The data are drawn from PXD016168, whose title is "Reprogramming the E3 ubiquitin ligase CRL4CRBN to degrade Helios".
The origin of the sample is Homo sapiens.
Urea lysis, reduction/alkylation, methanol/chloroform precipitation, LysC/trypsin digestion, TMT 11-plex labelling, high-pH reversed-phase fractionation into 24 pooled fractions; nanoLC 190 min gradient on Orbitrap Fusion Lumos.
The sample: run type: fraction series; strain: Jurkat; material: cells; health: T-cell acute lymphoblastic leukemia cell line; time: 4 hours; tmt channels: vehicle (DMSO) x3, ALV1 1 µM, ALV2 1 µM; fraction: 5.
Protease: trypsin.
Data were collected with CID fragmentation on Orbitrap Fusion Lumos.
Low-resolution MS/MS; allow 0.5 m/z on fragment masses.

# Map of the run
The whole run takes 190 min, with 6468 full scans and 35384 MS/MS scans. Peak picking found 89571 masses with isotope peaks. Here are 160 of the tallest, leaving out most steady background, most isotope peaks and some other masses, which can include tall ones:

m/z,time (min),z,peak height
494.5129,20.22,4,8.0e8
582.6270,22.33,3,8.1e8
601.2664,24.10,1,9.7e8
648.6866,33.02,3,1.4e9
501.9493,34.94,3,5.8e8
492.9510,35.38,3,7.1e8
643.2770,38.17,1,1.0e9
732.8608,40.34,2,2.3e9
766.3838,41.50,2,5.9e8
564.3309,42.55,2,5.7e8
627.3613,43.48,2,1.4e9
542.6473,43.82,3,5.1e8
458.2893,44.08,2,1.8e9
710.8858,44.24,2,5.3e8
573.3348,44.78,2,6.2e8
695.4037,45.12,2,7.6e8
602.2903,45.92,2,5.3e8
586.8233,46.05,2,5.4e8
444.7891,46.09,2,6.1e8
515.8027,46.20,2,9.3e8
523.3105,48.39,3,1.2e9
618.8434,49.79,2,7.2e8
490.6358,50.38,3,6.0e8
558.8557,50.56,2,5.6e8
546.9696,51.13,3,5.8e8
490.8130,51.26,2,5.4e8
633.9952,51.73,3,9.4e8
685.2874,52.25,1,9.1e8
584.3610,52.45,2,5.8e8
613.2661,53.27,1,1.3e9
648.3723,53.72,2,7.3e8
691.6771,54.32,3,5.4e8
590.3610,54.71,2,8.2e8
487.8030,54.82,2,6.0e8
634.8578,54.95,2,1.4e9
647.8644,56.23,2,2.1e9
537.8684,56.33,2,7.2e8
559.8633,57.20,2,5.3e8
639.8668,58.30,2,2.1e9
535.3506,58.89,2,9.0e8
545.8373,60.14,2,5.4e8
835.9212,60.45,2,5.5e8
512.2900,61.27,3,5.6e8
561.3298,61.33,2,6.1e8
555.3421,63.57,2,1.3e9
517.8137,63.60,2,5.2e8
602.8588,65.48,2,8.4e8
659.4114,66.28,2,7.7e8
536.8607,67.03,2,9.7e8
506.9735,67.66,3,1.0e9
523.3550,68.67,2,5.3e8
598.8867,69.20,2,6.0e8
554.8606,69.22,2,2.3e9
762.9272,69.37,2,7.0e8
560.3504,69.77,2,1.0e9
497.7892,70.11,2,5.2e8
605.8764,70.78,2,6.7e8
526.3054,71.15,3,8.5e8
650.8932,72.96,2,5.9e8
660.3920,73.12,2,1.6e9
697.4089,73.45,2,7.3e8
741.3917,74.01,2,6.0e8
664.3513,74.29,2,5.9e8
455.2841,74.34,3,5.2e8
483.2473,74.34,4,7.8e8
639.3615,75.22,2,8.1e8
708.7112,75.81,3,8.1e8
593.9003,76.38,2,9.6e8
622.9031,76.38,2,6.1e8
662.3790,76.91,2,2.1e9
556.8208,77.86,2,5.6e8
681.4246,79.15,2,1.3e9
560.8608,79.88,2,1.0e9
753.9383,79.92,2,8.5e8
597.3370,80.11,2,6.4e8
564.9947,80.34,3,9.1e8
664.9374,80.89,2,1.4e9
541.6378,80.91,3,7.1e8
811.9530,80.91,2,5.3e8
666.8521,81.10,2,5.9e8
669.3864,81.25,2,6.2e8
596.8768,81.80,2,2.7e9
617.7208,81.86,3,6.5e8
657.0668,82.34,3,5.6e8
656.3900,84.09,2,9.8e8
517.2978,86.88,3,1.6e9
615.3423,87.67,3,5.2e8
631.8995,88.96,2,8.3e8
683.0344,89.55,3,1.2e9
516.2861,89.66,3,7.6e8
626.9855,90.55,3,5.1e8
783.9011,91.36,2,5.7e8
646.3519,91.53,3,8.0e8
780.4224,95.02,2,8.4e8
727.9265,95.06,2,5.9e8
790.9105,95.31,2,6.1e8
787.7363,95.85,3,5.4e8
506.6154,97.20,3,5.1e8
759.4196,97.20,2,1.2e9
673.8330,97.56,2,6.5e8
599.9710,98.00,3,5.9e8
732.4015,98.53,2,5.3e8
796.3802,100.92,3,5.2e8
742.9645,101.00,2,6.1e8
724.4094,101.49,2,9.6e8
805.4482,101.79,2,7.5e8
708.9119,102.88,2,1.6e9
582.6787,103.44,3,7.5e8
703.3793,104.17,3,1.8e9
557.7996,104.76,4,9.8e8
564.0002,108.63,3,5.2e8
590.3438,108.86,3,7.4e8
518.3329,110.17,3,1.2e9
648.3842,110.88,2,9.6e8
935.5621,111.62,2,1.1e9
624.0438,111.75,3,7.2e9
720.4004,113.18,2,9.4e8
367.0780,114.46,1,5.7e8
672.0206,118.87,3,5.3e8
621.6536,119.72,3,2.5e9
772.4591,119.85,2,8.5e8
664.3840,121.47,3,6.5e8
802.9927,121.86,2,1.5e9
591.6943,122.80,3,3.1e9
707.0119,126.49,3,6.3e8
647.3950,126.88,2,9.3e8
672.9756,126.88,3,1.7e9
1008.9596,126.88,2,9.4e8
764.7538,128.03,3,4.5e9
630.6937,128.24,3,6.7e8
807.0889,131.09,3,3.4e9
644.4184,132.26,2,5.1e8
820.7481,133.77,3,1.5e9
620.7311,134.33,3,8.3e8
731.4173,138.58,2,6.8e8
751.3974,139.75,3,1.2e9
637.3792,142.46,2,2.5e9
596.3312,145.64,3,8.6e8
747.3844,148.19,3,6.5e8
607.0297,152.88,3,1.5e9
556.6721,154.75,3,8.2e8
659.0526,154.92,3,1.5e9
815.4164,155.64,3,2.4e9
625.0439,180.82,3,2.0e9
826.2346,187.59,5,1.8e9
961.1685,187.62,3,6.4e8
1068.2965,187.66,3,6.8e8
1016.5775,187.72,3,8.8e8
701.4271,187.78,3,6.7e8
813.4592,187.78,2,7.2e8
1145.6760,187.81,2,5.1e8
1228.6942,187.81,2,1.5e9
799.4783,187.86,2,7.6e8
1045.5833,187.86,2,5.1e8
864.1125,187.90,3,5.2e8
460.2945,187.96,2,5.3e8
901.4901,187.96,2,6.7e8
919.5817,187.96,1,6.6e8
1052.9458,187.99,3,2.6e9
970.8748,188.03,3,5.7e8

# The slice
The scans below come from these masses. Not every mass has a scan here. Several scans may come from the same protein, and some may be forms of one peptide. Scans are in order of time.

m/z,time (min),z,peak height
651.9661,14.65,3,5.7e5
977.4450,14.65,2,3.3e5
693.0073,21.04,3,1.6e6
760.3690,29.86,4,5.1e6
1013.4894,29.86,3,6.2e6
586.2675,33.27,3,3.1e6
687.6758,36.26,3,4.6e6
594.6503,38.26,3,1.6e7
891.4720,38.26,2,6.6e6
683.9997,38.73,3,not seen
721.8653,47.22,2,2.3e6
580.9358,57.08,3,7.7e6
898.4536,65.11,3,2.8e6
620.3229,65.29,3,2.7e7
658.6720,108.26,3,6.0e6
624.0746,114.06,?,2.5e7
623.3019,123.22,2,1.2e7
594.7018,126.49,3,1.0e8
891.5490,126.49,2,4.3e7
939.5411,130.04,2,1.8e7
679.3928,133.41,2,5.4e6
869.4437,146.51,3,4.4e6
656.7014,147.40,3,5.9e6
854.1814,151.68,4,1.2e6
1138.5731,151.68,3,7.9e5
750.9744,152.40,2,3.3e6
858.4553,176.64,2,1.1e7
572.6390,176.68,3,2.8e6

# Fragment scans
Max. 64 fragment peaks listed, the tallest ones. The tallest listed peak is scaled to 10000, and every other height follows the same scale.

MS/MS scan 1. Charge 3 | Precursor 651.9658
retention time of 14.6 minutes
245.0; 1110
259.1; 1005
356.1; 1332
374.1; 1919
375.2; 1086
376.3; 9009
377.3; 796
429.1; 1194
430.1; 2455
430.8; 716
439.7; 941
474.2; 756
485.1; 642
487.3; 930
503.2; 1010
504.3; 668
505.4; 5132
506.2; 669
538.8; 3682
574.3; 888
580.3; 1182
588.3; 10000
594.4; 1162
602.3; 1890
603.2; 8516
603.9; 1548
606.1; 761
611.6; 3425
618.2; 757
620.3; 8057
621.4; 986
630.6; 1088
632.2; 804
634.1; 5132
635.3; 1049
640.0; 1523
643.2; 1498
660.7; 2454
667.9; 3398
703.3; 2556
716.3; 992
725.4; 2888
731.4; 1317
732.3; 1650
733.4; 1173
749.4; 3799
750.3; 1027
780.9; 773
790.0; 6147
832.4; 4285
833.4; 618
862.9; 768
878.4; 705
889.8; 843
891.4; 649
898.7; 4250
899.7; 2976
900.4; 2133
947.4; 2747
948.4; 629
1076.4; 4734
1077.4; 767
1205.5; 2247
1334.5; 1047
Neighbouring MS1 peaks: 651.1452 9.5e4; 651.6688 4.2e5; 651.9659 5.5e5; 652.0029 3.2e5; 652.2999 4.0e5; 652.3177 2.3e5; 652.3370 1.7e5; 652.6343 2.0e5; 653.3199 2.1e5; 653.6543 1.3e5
Top hit: (+229.16)-QDTEEDEEEDEK(+229.16), probability 99%
Fragment ions:
376.3 → y1+
505.4 → y2+
620.3 → y3+
749.4 → y4+
878.4 → y5+
439.7 → y5++
574.3 → b3+
703.3 → b4+
832.4 → b5+
947.4 → b6+
474.2 → b6++
1076.4 → b7+
538.8 → b7++
1205.5 → b8+
603.2 → b8++
1334.5 → b9+
667.9 → b9++
725.4 → b10++
790.0 → b11++
487.3 → y2-H2O+
602.3 → y3-H2O+
731.4 → y4-H2O+
594.4 → b8-H2O++
716.3 → b10-H2O++
780.9 → b11-H2O++
732.3 → y4-NH3+ or y10-H2O++
377.3 → y1+ iso1
506.2 → y2+ iso1
621.4 → y3+ iso1
750.3 → y4+ iso1
833.4 → b5+ iso1
948.4 → b6+ iso1
1077.4 → b7+ iso1

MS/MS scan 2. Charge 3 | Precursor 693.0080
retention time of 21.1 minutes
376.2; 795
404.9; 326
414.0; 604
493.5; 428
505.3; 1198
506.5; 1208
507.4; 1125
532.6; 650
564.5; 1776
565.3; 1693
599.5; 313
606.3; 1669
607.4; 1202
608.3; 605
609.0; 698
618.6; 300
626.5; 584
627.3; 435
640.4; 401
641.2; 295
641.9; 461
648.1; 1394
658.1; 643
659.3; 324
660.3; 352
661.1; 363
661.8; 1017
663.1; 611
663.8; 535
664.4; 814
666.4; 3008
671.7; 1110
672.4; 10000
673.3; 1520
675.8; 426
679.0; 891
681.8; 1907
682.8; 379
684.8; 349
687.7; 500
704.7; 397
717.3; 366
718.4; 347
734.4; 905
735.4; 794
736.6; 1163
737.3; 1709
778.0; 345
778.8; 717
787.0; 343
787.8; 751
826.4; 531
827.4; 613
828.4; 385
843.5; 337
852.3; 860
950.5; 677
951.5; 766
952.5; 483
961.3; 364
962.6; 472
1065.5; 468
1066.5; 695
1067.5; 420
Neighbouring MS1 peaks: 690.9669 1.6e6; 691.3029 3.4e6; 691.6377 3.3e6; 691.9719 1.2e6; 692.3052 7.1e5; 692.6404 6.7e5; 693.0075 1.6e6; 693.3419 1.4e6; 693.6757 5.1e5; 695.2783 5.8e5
Top hit: (+229.16)-QM(+15.99)PSHWDSEQTEK(+229.16), probability 99%
Fragment ions:
376.2 → y1+
505.3 → y2+
606.3 → y3+
734.4 → y4+
950.5 → y6+
1065.5 → y7+
826.4 → b5+
564.5 → b7++
672.4 → b9++
736.6 → b10++
717.3 → y4-NH3+

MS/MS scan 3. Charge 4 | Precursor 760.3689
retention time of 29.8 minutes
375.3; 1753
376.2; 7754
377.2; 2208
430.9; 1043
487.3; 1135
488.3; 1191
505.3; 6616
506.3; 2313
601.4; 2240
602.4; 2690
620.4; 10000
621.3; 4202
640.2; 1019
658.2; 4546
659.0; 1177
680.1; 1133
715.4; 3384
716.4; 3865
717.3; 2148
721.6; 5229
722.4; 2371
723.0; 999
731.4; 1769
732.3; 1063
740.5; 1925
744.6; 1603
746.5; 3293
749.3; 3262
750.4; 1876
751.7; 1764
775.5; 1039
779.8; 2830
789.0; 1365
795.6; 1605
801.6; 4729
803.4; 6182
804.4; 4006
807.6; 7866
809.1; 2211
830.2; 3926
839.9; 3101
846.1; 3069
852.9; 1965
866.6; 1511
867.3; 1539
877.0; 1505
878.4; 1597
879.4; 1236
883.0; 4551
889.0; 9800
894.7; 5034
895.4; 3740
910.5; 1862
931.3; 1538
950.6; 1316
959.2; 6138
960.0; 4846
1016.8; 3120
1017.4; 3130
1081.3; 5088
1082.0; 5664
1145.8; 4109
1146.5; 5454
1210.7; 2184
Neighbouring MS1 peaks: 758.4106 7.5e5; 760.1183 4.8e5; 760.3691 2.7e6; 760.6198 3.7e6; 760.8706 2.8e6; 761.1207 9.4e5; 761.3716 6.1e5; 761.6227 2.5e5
Compared with scan 1, the neutral mass is about 1084.57 Da heavier. Recurring here: scan 1's y1+, y2+, y3+, y4+ and y5+. Moved by the same mass, divided by the ion's charge: scan 1's b6++ to 1016.8 (b15++ here), b7++ to 1081.3 (b16++ here), b8++ to 1145.8 (b17++ here).
Top hit: (+229.16)-NGSLDSPGK(+229.16)QDTEEDEEEDEK(+229.16), probability 99%
Fragment ions:
376.2 → y1+
505.3 → y2+
620.4 → y3+
749.3 → y4+
375.3 → y4++
878.4 → y5+
488.3 → b3+
601.4 → b4+
716.4 → b5+
803.4 → b6+
779.8 → b11++
830.2 → b12++
894.7 → b13++
959.2 → b14++
1016.8 → b15++
1081.3 → b16++
1145.8 → b17++
487.3 → y2-H2O+
602.4 → y3-H2O+
731.4 → y4-H2O+
377.2 → y1+ iso1
506.3 → y2+ iso1
621.3 → y3+ iso1
717.3 → b5+ iso1
750.4 → y4+ iso1
804.4 → b6+ iso1

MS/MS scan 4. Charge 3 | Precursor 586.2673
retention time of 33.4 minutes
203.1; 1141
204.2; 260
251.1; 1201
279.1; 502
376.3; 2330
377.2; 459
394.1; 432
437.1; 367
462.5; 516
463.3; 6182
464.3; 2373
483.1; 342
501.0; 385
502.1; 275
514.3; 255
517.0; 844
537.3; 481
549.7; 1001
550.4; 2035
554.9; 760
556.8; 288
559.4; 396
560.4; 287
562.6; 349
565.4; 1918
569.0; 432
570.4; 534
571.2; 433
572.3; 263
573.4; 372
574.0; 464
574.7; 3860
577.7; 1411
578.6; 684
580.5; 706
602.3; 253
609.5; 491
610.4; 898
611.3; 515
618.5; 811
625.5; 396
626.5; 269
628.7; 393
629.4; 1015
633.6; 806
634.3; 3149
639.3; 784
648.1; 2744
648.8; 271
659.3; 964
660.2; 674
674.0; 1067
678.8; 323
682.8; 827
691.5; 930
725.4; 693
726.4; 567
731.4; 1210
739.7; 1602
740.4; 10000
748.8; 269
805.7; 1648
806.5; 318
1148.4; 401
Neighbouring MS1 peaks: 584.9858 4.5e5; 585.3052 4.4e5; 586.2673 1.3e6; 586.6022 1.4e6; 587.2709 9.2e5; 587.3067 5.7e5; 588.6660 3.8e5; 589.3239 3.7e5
Top hit: FMDQHPEM(+15.99)DFSK(+229.16), probability 99%
Fragment ions:
376.3 → y1+
463.3 → y2+
610.4 → y3+
725.4 → y4+
549.7 → y7++
618.5 → y8++
739.7 → y10++
805.7 → y11++
279.1 → b2+
394.1 → b3+
659.3 → b5+
517.0 → b8++
648.1 → b10++
691.5 → b11++
565.4 → b9-H2O++
251.1 → a2+
377.2 → y1+ iso1
464.3 → y2+ iso1

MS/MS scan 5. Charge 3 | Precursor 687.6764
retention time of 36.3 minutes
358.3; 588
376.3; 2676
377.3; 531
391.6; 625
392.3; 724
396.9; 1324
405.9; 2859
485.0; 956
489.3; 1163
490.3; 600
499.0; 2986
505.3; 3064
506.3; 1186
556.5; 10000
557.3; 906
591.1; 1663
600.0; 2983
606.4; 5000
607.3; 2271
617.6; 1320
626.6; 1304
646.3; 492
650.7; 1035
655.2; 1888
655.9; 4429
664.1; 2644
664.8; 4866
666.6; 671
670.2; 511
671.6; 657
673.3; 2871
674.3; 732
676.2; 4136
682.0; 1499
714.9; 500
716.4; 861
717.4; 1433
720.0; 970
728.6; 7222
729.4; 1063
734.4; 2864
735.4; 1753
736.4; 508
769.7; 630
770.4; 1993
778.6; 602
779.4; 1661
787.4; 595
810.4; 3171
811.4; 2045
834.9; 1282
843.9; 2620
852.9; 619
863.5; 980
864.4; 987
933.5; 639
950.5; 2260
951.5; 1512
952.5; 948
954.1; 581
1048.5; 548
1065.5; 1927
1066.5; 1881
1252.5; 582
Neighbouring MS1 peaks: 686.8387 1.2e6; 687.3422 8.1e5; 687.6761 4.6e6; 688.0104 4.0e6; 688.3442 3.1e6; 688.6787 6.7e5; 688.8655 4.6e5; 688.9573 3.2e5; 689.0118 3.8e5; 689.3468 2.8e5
Compared with scan 2, the neutral mass is about 15.99 Da lighter. Recurring here: scan 2's y1+, y2+, y3+, y4+, y6+ and y7+. Shifted by that mass, divided by the ion's charge: scan 2's b5+ to 810.4, b7++ to 556.5, b10++ to 728.6.
Top hit: (+229.16)-QMPSHWDSEQTEK(+229.16), probability 99%
Fragment ions:
376.3 → y1+
505.3 → y2+
606.4 → y3+
734.4 → y4+
863.5 → y5+
950.5 → y6+
1065.5 → y7+
626.6 → y8++
489.3 → b2+
673.3 → b4+
810.4 → b5+
405.9 → b5++
499.0 → b6++
556.5 → b7++
600.0 → b8++
728.6 → b10++
716.4 → y4-H2O+
717.4 → y4-NH3+
933.5 → y6-NH3+
1048.5 → y7-NH3+
682.0 → precursor-H2O+++
377.3 → y1+ iso1
506.3 → y2+ iso1
607.3 → y3+ iso1
674.3 → b4+ iso1
735.4 → y4+ iso1
811.4 → b5+ iso1
951.5 → y6+ iso1

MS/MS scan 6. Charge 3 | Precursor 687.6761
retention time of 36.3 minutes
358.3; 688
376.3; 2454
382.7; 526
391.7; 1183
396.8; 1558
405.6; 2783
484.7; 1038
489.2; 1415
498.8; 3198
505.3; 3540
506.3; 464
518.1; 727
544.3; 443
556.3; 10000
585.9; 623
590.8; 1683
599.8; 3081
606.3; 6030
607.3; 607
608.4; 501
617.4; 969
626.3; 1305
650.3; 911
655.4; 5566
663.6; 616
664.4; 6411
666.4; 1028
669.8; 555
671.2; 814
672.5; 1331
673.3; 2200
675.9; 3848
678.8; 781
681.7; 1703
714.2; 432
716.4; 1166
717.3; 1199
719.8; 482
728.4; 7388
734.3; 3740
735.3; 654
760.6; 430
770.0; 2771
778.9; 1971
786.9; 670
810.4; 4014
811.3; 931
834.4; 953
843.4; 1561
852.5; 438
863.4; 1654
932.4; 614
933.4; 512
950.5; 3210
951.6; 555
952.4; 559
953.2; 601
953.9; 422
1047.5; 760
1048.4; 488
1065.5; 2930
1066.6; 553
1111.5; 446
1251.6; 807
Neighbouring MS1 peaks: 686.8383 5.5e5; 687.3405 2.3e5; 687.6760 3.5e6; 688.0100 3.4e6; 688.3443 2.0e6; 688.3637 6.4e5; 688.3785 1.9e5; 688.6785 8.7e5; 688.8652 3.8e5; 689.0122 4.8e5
The same precursor as scan 5 and at about the same time. Recurring here: that scan's y1+, y2+, y3+, y4+, y5+, y6+, y7+ and y8++.
Top hit: (+229.16)-QMPSHWDSEQTEK(+229.16), probability 99%
Fragment ions:
376.3 → y1+
505.3 → y2+
606.3 → y3+
734.3 → y4+
863.4 → y5+
950.5 → y6+
1065.5 → y7+
1251.6 → y8+
626.3 → y8++
786.9 → y11++
852.5 → y12++
489.2 → b2+
673.3 → b4+
810.4 → b5+
405.6 → b5++
498.8 → b6++
1111.5 → b7+
556.3 → b7++
599.8 → b8++
664.4 → b9++
728.4 → b10++
778.9 → b11++
716.4 → y4-H2O+
717.3 → y4-NH3+
932.4 → y6-H2O+
1047.5 → y7-H2O+
617.4 → y8-H2O++
590.8 → b8-H2O++
770.0 → b11-H2O++
834.4 → b12-H2O++
843.4 → b12++ or y12-H2O++
681.7 → precursor-H2O+++
506.3 → y2+ iso1
607.3 → y3+ iso1
735.3 → y4+ iso1
811.3 → b5+ iso1
951.6 → y6+ iso1
1066.6 → y7+ iso1

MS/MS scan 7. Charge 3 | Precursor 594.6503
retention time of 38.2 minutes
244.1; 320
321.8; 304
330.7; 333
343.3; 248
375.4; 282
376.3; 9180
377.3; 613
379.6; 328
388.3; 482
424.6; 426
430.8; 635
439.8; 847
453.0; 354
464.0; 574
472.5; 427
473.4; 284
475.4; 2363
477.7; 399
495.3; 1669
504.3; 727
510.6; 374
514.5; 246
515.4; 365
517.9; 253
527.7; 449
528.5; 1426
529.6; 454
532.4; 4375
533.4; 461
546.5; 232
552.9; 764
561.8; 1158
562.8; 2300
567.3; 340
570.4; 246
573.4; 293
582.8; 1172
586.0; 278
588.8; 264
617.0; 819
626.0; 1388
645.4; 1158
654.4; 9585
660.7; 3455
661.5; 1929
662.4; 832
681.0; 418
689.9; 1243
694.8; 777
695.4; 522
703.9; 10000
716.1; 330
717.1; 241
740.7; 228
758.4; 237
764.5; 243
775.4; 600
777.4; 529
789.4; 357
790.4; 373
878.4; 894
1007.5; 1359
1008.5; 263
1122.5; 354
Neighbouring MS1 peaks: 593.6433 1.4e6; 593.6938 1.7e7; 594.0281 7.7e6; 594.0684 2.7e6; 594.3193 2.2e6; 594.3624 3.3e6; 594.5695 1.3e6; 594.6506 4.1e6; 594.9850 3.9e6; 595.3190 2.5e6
Top hit: (+229.16)-ITAM(+15.99)DTEDQGVK(+229.16), probability 99%
Fragment ions:
376.3 → y1+
475.4 → y2+
532.4 → y3+
330.7 → y4++
775.4 → y5+
388.3 → y5++
453.0 → y6++
343.3 → b1+
777.4 → b5+
878.4 → b6+
439.8 → b6++
1007.5 → b7+
504.3 → b7++
1122.5 → b8+
561.8 → b8++
626.0 → b9++
654.4 → b10++
703.9 → b11++
495.3 → b7-H2O++
617.0 → b9-H2O++
645.4 → b10-H2O++
660.7 → y4+ or y10-H2O++
377.3 → y1+ iso1
533.4 → y3+ iso1
1008.5 → b7+ iso1

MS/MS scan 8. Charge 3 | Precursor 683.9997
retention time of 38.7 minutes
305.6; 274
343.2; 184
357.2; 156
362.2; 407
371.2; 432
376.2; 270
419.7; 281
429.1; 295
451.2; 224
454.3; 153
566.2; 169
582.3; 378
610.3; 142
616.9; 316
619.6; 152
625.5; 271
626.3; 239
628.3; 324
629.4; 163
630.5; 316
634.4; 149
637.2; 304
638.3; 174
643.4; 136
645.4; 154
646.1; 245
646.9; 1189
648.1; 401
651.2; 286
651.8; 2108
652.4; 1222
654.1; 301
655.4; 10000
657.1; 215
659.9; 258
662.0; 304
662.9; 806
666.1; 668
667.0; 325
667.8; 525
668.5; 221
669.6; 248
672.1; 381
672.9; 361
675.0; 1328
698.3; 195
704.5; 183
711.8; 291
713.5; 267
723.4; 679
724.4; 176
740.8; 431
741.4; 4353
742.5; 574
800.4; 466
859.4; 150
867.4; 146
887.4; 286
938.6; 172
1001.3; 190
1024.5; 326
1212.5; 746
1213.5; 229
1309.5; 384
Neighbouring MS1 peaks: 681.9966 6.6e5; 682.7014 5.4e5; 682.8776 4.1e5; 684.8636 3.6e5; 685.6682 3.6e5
Top hit: (+229.16)-SHSSLPPNNSYADFER, probability 99%
Fragment ions:
451.2 → y3+
566.2 → y4+
637.2 → y5+
887.4 → y7+
1212.5 → y10+
1309.5 → y11+
655.4 → y11++
711.8 → y12++
454.3 → b2+
628.3 → b4+
741.4 → b5+
371.2 → b5++
419.7 → b6++
582.3 → b9++
723.4 → b5-H2O+
629.4 → b4+ iso1
724.4 → b5-H2O+ iso1
742.5 → b5+ iso1
1213.5 → y10+ iso1

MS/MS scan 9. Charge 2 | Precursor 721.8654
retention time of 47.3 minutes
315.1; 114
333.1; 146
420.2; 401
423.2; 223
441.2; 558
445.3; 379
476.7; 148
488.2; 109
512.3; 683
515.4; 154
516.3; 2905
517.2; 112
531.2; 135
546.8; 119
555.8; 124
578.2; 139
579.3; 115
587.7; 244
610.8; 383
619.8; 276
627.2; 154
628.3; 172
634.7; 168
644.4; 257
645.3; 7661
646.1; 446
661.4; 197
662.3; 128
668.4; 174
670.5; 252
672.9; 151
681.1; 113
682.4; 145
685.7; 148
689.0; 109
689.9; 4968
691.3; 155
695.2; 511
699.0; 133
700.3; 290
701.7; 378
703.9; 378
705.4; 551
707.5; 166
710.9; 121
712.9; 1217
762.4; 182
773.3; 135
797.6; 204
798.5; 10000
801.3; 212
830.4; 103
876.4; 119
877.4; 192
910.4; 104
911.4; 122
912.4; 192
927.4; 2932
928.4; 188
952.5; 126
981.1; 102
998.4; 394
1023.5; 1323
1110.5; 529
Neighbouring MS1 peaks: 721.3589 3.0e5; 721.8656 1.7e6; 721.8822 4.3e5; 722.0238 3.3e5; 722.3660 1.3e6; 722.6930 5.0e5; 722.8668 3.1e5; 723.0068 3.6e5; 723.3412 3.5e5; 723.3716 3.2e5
Top hit: (+229.16)-SQAPGQPGASQW, probability 99%
Fragment ions:
420.2 → y3+
645.3 → y6+
927.4 → y9+
998.4 → y10+
445.3 → b2+
516.3 → b3+
670.5 → b5+
798.5 → b6+
1023.5 → b9+
1110.5 → b10+
712.9 → precursor-H2O++
517.2 → b3+ iso1
646.1 → y6+ iso1
928.4 → y9+ iso1

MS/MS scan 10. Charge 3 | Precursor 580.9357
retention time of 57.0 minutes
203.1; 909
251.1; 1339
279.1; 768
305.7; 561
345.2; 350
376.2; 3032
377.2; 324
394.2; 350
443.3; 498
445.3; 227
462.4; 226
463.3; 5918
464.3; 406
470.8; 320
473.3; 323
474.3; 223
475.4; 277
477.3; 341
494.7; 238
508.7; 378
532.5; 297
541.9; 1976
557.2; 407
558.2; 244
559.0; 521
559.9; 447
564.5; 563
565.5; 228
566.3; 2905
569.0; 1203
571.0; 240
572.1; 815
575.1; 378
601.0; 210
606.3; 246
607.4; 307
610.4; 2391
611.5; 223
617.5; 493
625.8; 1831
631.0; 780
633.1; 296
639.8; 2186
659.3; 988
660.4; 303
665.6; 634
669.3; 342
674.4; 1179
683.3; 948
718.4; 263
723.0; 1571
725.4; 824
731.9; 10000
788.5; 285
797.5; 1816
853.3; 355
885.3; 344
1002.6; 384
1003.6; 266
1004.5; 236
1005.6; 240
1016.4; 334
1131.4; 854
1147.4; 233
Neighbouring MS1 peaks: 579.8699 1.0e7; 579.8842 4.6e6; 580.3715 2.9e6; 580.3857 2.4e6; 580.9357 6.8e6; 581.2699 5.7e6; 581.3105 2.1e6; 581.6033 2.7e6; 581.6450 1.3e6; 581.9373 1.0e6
Compared with scan 4, this peptide measures about 15.99 Da lighter. Shared peaks include that scan's b2+, b3+, b5+, y1+, y2+, y3+ and y4+. Shifted by that mass, divided by the ion's charge: scan 4's b8++ to 508.7, b10++ to 639.8, b11++ to 683.3, y7++ to 541.9, y10++ to 731.9.
Top hit: FMDQHPEMDFSK(+229.16), probability 99%
Fragment ions:
376.2 → y1+
463.3 → y2+
610.4 → y3+
305.7 → y3++
725.4 → y4+
541.9 → y7++
731.9 → y10++
797.5 → y11++
279.1 → b2+
394.2 → b3+
659.3 → b5+
885.3 → b7+
443.3 → b7++
1016.4 → b8+
508.7 → b8++
1131.4 → b9+
566.3 → b9++
639.8 → b10++
683.3 → b11++
445.3 → y2-H2O+
723.0 → y10-H2O++
251.1 → a2+
674.4 → y9++ or b11-H2O++
377.2 → y1+ iso1
464.3 → y2+ iso1
611.5 → y3+ iso1
660.4 → b5+ iso1

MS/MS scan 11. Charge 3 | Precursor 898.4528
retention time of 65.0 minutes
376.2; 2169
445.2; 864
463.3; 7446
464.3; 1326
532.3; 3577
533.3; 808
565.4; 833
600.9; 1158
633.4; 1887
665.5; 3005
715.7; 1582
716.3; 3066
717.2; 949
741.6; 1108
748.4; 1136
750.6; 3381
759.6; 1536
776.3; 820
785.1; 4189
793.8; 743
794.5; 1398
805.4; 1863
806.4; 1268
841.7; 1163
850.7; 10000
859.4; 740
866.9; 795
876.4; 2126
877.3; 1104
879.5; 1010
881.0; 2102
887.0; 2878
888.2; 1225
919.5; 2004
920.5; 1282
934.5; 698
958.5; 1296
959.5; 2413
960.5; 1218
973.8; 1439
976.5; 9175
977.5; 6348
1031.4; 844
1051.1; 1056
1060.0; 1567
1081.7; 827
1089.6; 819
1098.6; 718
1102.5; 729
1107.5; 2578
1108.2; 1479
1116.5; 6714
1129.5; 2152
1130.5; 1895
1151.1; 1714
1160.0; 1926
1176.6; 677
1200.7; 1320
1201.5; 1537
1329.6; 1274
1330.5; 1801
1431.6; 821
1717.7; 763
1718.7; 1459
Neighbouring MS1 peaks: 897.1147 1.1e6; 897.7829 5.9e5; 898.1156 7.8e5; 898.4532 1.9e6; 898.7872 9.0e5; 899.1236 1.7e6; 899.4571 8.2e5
Top hit: (+229.16)-QSSPSC(+57.02)GPVAETSSIGNGDGISK(+229.16), probability 99%
Fragment ions:
376.2 → y1+
463.3 → y2+
633.4 → y4+
748.4 → y5+
805.4 → y6+
919.5 → y7+
976.5 → y8+
1089.6 → y9+
1176.6 → y10+
881.0 → y16++
1081.7 → y20++
445.2 → b2+
532.3 → b3+
716.3 → b5+
876.4 → b6+
1129.5 → b9+
565.4 → b9++
1200.7 → b10+
600.9 → b10++
1329.6 → b11+
665.5 → b11++
715.7 → b12++
759.6 → b13++
1717.7 → b15+
973.8 → b18++
1031.4 → b19++
1116.5 → b21++
958.5 → y8-H2O+
959.5 → y8-NH3+
750.6 → b13-H2O++
793.8 → b14-H2O++
850.7 → b15-H2O++
464.3 → y2+ iso1
533.3 → b3+ iso1
717.2 → b5+ iso1
877.3 → b6+ iso1
920.5 → y7+ iso1
960.5 → y8-NH3+ iso1
977.5 → y8+ iso1
1130.5 → b9+ iso1

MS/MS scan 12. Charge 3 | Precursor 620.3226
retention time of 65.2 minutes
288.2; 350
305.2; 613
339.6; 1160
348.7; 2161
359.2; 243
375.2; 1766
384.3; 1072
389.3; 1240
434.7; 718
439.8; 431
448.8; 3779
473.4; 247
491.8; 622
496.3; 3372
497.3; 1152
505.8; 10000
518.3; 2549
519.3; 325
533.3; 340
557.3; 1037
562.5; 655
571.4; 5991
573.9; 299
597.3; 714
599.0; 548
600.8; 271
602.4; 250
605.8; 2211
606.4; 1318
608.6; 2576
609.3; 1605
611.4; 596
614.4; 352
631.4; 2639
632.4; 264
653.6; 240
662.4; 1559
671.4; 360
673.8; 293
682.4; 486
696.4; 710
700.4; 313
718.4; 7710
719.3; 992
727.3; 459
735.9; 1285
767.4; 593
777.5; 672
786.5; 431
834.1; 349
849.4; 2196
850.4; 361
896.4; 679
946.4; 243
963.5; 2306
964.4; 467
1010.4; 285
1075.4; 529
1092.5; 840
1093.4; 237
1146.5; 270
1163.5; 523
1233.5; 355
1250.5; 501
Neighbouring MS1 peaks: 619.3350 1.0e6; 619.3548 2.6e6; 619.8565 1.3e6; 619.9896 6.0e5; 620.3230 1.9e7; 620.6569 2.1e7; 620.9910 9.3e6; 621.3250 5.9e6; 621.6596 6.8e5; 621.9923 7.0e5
Top hit: (+229.16)-EHISAENMSLETLR, probability 99%
Fragment ions:
288.2 → y2+
389.3 → y3+
518.3 → y4+
631.4 → y5+
718.4 → y6+
849.4 → y7+
963.5 → y8+
1092.5 → y9+
1163.5 → y10+
1250.5 → y11+
682.4 → y12++
359.2 → b1+
496.3 → b2+
609.3 → b3+
305.2 → b3++
696.4 → b4+
348.7 → b4++
767.4 → b5+
384.3 → b5++
896.4 → b6+
448.8 → b6++
1010.4 → b7+
505.8 → b7++
571.4 → b8++
671.4 → b10++
735.9 → b11++
786.5 → b12++
700.4 → y6-H2O+
946.4 → y8-NH3+
1146.5 → y10-NH3+
1233.5 → y11-NH3+
605.8 → b9-H2O++
662.4 → b10-H2O++
497.3 → b2+ iso1
519.3 → y4+ iso1
632.4 → y5+ iso1
719.3 → y6+ iso1
850.4 → y7+ iso1
964.4 → y8+ iso1
1093.4 → y9+ iso1

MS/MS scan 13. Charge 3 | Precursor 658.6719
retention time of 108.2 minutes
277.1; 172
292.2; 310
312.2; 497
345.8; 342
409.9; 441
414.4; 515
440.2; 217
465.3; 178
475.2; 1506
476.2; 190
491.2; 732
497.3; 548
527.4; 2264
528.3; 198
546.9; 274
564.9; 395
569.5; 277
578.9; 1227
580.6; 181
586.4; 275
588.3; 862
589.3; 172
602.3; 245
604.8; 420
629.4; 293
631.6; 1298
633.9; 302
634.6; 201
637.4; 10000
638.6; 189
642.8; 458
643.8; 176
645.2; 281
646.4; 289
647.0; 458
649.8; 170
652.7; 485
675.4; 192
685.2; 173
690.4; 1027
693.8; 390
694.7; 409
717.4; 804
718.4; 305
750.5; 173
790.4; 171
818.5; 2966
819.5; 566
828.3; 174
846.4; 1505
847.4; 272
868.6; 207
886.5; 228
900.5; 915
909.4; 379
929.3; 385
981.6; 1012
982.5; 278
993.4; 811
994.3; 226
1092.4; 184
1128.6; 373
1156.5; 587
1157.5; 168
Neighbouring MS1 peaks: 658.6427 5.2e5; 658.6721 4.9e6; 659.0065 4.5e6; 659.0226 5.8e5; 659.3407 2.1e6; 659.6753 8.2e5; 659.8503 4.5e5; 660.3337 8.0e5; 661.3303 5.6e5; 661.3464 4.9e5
Top hit: (+229.16)-AIIYQYM(+15.99)EEIYHR, probability 99%
Fragment ions:
312.2 → y2+
475.2 → y3+
588.3 → y4+
717.4 → y5+
846.4 → y6+
993.4 → y7+
497.3 → y7++
1156.5 → y8+
578.9 → y8++
642.8 → y9++
414.4 → b2+
527.4 → b3+
690.4 → b4+
818.5 → b5+
981.6 → b6+
1128.6 → b7+
564.9 → b7++
629.4 → b8++
693.8 → b9++
900.5 → b12++
476.2 → y3+ iso1
528.3 → b3+ iso1
589.3 → y4+ iso1
718.4 → y5+ iso1
819.5 → b5+ iso1
847.4 → y6+ iso1
982.5 → b6+ iso1
994.3 → y7+ iso1
1157.5 → y8+ iso1

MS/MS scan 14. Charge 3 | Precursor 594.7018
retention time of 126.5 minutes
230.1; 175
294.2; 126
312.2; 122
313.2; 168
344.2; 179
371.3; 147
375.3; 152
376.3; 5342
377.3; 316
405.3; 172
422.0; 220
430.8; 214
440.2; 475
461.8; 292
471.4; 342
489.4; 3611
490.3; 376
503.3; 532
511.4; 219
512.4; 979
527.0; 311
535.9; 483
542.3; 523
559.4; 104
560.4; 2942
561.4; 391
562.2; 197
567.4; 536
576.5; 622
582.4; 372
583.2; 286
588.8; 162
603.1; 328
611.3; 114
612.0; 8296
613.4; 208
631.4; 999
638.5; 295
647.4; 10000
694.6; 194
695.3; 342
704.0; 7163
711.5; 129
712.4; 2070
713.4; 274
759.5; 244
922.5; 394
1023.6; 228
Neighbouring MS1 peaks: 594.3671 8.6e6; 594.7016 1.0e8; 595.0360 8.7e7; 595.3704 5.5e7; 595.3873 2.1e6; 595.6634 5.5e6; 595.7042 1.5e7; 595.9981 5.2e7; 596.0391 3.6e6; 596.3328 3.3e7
Top hit: (+229.16)-NPASLPLTQAALK(+229.16), probability 99%
Fragment ions:
376.3 → y1+
489.4 → y2+
560.4 → y3+
631.4 → y4+
759.5 → y5+
430.8 → y6++
535.9 → y8++
344.2 → b1+
712.4 → b5+
922.5 → b7+
461.8 → b7++
1023.6 → b8+
576.5 → b9++
612.0 → b10++
647.4 → b11++
704.0 → b12++
471.4 → y2-H2O+
542.3 → y3-H2O+
613.4 → y4-H2O+
527.0 → y8-H2O++
503.3 → b8-H2O++
567.4 → b9-H2O++
638.5 → b11-H2O++
512.4 → b3+ or b8++
377.3 → y1+ iso1
490.3 → y2+ iso1
561.4 → y3+ iso1
713.4 → b5+ iso1

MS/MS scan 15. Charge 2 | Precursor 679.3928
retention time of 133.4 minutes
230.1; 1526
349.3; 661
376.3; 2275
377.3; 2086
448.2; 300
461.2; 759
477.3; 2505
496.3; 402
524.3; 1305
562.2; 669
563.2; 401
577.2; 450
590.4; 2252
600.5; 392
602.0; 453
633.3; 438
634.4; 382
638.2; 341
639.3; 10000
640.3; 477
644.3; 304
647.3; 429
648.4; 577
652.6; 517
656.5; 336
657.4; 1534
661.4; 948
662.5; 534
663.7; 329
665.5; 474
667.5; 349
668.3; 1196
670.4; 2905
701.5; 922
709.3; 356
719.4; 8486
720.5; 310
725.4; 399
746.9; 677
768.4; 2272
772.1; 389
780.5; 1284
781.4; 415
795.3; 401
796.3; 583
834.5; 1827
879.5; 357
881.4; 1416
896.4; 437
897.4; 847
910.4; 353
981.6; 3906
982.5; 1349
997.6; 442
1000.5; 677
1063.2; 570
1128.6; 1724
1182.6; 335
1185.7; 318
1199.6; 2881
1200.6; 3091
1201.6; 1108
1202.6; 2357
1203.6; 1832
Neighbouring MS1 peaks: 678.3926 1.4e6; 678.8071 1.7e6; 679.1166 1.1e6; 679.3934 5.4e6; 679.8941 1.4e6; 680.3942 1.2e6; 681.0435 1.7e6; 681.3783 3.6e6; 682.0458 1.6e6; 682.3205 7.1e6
Top hit: (+229.16)-FFDELTK(+229.16), probability 99%
Fragment ions:
376.3 → y1+
477.3 → y2+
590.4 → y3+
719.4 → y4+
834.5 → y5+
981.6 → y6+
377.3 → b1+
524.3 → b2+
639.3 → b3+
768.4 → b4+
881.4 → b5+
701.5 → y4-H2O+
349.3 → a1+
496.3 → a2+
670.4 → precursor-H2O++
640.3 → b3+ iso1
720.5 → y4+ iso1

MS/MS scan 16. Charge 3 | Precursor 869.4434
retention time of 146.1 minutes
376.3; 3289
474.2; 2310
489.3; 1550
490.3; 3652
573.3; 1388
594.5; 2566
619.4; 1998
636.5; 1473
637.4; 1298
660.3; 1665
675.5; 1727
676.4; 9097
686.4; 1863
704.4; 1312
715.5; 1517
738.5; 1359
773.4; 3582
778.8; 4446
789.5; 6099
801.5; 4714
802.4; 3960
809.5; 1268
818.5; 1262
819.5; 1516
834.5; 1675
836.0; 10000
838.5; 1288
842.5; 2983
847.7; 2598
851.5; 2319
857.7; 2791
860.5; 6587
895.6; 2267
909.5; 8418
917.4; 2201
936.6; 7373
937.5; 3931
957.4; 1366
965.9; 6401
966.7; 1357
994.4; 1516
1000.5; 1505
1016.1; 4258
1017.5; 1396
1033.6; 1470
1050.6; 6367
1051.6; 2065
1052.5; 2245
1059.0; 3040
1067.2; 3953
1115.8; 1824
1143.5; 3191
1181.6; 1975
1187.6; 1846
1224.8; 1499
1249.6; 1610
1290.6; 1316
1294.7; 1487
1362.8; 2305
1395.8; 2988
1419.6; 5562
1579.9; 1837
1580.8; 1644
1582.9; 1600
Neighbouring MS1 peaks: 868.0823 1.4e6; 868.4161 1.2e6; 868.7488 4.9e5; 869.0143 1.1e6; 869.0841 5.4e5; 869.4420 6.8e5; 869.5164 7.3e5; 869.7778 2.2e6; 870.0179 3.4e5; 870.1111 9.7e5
Top hit: (+229.16)-EDVSISPGEFEHNFLGENK(+229.16), probability 99%
Fragment ions:
376.3 → y1+
490.3 → y2+
619.4 → y3+
676.4 → y4+
789.5 → y5+
936.6 → y6+
1050.6 → y7+
1187.6 → y8+
594.5 → y8++
917.4 → y14++
1017.5 → y16++
1067.2 → y17++
474.2 → b2+
573.3 → b3+
660.3 → b4+
773.4 → b5+
860.5 → b6+
1143.5 → b9+
1290.6 → b10+
1419.6 → b11+
778.8 → b12++
836.0 → b13++
909.5 → b14++
965.9 → b15++
994.4 → b16++
1059.0 → b17++
1033.6 → y7-NH3+
842.5 → b6-H2O+
937.5 → y6+ iso1
1051.6 → y7+ iso1

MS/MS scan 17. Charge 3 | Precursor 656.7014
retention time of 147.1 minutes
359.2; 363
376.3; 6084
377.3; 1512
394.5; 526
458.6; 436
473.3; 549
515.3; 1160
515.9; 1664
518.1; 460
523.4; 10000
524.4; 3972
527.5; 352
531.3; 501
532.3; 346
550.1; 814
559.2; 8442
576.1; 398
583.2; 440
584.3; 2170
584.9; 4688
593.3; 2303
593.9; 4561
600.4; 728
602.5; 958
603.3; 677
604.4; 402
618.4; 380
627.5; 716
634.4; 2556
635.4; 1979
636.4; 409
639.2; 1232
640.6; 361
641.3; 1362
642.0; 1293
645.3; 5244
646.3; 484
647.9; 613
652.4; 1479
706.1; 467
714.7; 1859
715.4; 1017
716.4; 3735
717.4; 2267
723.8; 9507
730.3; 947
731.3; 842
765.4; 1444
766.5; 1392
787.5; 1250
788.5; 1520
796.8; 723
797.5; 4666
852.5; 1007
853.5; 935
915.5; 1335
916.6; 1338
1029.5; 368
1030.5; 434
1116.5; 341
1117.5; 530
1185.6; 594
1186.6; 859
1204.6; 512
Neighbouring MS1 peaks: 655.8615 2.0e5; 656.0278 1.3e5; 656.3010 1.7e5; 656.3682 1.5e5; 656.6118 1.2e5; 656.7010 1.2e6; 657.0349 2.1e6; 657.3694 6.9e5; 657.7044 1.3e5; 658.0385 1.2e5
Top hit: (+229.16)-EMLIAQNSSLEFK(+229.16), probability 99%
Fragment ions:
376.3 → y1+
523.4 → y2+
652.4 → y3+
765.4 → y4+
852.5 → y5+
527.5 → y7++
603.3 → b3+
716.4 → b4+
787.5 → b5+
915.5 → b6+
1029.5 → b7+
515.3 → b7++
1116.5 → b8+
559.2 → b8++
602.5 → b9++
723.8 → b11++
634.4 → y3-H2O+
550.1 → b8-H2O++
1185.6 → b9-H2O+
1186.6 → b9-NH3+
593.3 → b9-H2O++
377.3 → y1+ iso1
524.4 → y2+ iso1
717.4 → b4+ iso1

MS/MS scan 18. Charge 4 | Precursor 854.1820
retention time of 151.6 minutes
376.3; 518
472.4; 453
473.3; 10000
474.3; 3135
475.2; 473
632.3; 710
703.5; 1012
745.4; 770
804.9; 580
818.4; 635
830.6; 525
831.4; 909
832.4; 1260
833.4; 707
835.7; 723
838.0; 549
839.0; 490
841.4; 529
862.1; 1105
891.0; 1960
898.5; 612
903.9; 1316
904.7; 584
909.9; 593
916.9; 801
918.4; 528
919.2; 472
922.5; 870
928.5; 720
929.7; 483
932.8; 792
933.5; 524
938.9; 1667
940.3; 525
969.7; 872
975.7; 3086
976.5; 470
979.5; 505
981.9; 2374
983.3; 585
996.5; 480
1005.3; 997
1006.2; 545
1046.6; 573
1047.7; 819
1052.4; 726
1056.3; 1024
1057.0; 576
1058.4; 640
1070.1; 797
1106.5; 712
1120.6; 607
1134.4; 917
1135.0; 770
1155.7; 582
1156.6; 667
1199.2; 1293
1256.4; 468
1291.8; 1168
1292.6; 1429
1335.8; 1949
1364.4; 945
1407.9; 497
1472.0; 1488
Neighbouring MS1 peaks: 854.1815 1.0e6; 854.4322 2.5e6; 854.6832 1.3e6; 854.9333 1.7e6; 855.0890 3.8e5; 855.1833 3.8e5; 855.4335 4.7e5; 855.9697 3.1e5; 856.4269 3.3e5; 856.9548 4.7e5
Top hit: IEEFLAQFQSLDETK(+229.16)EEEDASGSQPK(+229.16), probability 90%
Fragment ions:
376.3 → y1+
473.3 → y2+
745.4 → y5+
832.4 → y6+
1292.6 → y19++
862.1 → y19+++
632.3 → b5+
831.4 → b7+
1106.5 → b9+
1005.3 → b15++
1134.4 → b17++
1291.8 → b20++
474.3 → y2+ iso1
833.4 → y6+ iso1

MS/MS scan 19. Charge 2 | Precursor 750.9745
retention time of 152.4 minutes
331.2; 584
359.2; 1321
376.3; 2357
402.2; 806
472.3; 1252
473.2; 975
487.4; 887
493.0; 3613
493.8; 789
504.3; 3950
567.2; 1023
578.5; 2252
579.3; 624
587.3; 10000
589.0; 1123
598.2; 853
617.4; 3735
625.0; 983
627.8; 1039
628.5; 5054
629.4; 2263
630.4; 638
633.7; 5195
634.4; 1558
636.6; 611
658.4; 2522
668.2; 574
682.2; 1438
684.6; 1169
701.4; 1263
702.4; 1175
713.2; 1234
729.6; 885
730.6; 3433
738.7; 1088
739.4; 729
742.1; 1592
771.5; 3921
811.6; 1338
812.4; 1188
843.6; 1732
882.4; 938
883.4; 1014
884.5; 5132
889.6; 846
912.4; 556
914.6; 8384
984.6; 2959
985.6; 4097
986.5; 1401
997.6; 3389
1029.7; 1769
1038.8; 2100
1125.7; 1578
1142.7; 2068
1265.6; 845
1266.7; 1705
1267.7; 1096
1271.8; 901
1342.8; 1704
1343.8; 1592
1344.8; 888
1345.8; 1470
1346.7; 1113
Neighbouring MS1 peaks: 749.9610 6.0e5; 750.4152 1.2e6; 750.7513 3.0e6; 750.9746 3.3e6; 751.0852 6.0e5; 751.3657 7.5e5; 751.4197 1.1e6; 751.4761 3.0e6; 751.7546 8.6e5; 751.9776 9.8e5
Top hit: (+229.16)-ELDALLIQK(+229.16), probability 99%
Fragment ions:
376.3 → y1+
504.3 → y2+
617.4 → y3+
730.6 → y4+
843.6 → y5+
914.6 → y6+
1029.7 → y7+
1142.7 → y8+
359.2 → b1+
472.3 → b2+
587.3 → b3+
658.4 → b4+
771.5 → b5+
884.5 → b6+
997.6 → b7+
1125.7 → b8+
487.4 → y2-NH3+
331.2 → a1+
742.1 → precursor-H2O++

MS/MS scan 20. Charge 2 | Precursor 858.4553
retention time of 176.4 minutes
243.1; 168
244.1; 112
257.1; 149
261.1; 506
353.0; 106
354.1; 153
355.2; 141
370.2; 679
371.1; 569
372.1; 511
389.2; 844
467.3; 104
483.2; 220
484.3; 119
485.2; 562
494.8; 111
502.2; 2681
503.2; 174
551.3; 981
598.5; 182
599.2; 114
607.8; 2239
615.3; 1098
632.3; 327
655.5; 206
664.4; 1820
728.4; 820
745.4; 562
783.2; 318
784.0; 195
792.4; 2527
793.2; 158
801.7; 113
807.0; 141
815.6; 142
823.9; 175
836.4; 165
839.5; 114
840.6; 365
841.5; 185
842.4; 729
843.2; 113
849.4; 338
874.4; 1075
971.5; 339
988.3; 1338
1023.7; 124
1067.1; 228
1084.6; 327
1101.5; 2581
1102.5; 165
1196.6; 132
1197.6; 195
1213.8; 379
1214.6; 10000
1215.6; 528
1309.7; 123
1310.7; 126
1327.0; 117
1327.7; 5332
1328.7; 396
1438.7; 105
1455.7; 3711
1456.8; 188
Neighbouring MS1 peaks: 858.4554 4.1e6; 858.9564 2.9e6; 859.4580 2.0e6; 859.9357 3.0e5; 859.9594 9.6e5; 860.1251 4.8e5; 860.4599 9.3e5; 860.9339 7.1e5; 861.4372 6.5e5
Top hit: (+229.16)-SADELENLILQQN, probability 99%
Fragment ions:
261.1 → y2+
389.2 → y3+
502.2 → y4+
615.3 → y5+
728.4 → y6+
842.4 → y7+
632.3 → b4+
745.4 → b5+
874.4 → b6+
988.3 → b7+
1101.5 → b8+
1214.6 → b9+
1327.7 → b10+
1455.7 → b11+
370.2 → b2-H2O+
849.4 → precursor-H2O++
843.2 → y7+ iso1
1102.5 → b8+ iso1
1215.6 → b9+ iso1
1456.8 → b11+ iso1

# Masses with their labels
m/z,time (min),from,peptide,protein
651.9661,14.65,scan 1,(+229.16)-QDTEEDEEEDEK(+229.16),NUDC
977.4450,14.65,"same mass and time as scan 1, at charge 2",(+229.16)-QDTEEDEEEDEK(+229.16),NUDC
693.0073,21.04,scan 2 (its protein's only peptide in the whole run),(+229.16)-QM(+15.99)PSHWDSEQTEK(+229.16),PHF12 (rests on one peptide)
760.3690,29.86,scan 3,(+229.16)-NGSLDSPGK(+229.16)QDTEEDEEEDEK(+229.16),NUDC
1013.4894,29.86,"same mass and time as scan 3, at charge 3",(+229.16)-NGSLDSPGK(+229.16)QDTEEDEEEDEK(+229.16),NUDC
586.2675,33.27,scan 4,FMDQHPEM(+15.99)DFSK(+229.16),NUDC
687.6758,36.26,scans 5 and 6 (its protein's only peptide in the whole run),(+229.16)-QMPSHWDSEQTEK(+229.16),PHF12 (rests on one peptide)
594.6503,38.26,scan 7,(+229.16)-ITAM(+15.99)DTEDQGVK(+229.16),RANBP3
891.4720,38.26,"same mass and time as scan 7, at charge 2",(+229.16)-ITAM(+15.99)DTEDQGVK(+229.16),RANBP3
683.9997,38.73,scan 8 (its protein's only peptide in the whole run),(+229.16)-SHSSLPPNNSYADFER,DAPK3 (rests on one peptide)
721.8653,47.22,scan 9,(+229.16)-SQAPGQPGASQW,DAZAP1
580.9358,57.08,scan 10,FMDQHPEMDFSK(+229.16),NUDC
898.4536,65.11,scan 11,(+229.16)-QSSPSC(+57.02)GPVAETSSIGNGDGISK(+229.16),MAP4K5
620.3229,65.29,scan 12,(+229.16)-EHISAENMSLETLR,XRCC4
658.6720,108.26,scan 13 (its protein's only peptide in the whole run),(+229.16)-AIIYQYM(+15.99)EEIYHR,FDFT1 (rests on one peptide)
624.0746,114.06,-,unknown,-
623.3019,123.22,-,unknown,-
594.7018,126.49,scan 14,(+229.16)-NPASLPLTQAALK(+229.16),TCOF1
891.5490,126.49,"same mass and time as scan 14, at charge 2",(+229.16)-NPASLPLTQAALK(+229.16),TCOF1
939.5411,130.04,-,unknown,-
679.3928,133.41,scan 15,(+229.16)-FFDELTK(+229.16),MPHOSPH9
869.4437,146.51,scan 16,(+229.16)-EDVSISPGEFEHNFLGENK(+229.16),MPHOSPH9
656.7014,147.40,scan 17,(+229.16)-EMLIAQNSSLEFK(+229.16),RMND5A
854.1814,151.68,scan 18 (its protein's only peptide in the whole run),IEEFLAQFQSLDETK(+229.16)EEEDASGSQPK(+229.16),ORC3 (rests on one peptide)
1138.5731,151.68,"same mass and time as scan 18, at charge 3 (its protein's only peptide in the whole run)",IEEFLAQFQSLDETK(+229.16)EEEDASGSQPK(+229.16),ORC3 (rests on one peptide)
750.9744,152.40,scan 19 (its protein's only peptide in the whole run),(+229.16)-ELDALLIQK(+229.16),PRR14L (rests on one peptide)
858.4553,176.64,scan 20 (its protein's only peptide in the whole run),(+229.16)-SADELENLILQQN,NOL4L (or a close relative) (rests on one peptide)
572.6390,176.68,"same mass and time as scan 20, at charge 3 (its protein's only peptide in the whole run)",(+229.16)-SADELENLILQQN,NOL4L (or a close relative) (rests on one peptide)

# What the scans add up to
- Scans 1, 3, 4 and 10: 3 peptides of Nuclear migration protein nudC (NUDC, Q9Y266). These scans cover residues 134-154 and 316-327 of its 331 residues.
- Scans 15 and 16: 2 peptides of M-phase phosphoprotein 9 (MPHOSPH9, Q99550). These scans cover residues 262-280 and 1117-1123 of its 1183 residues.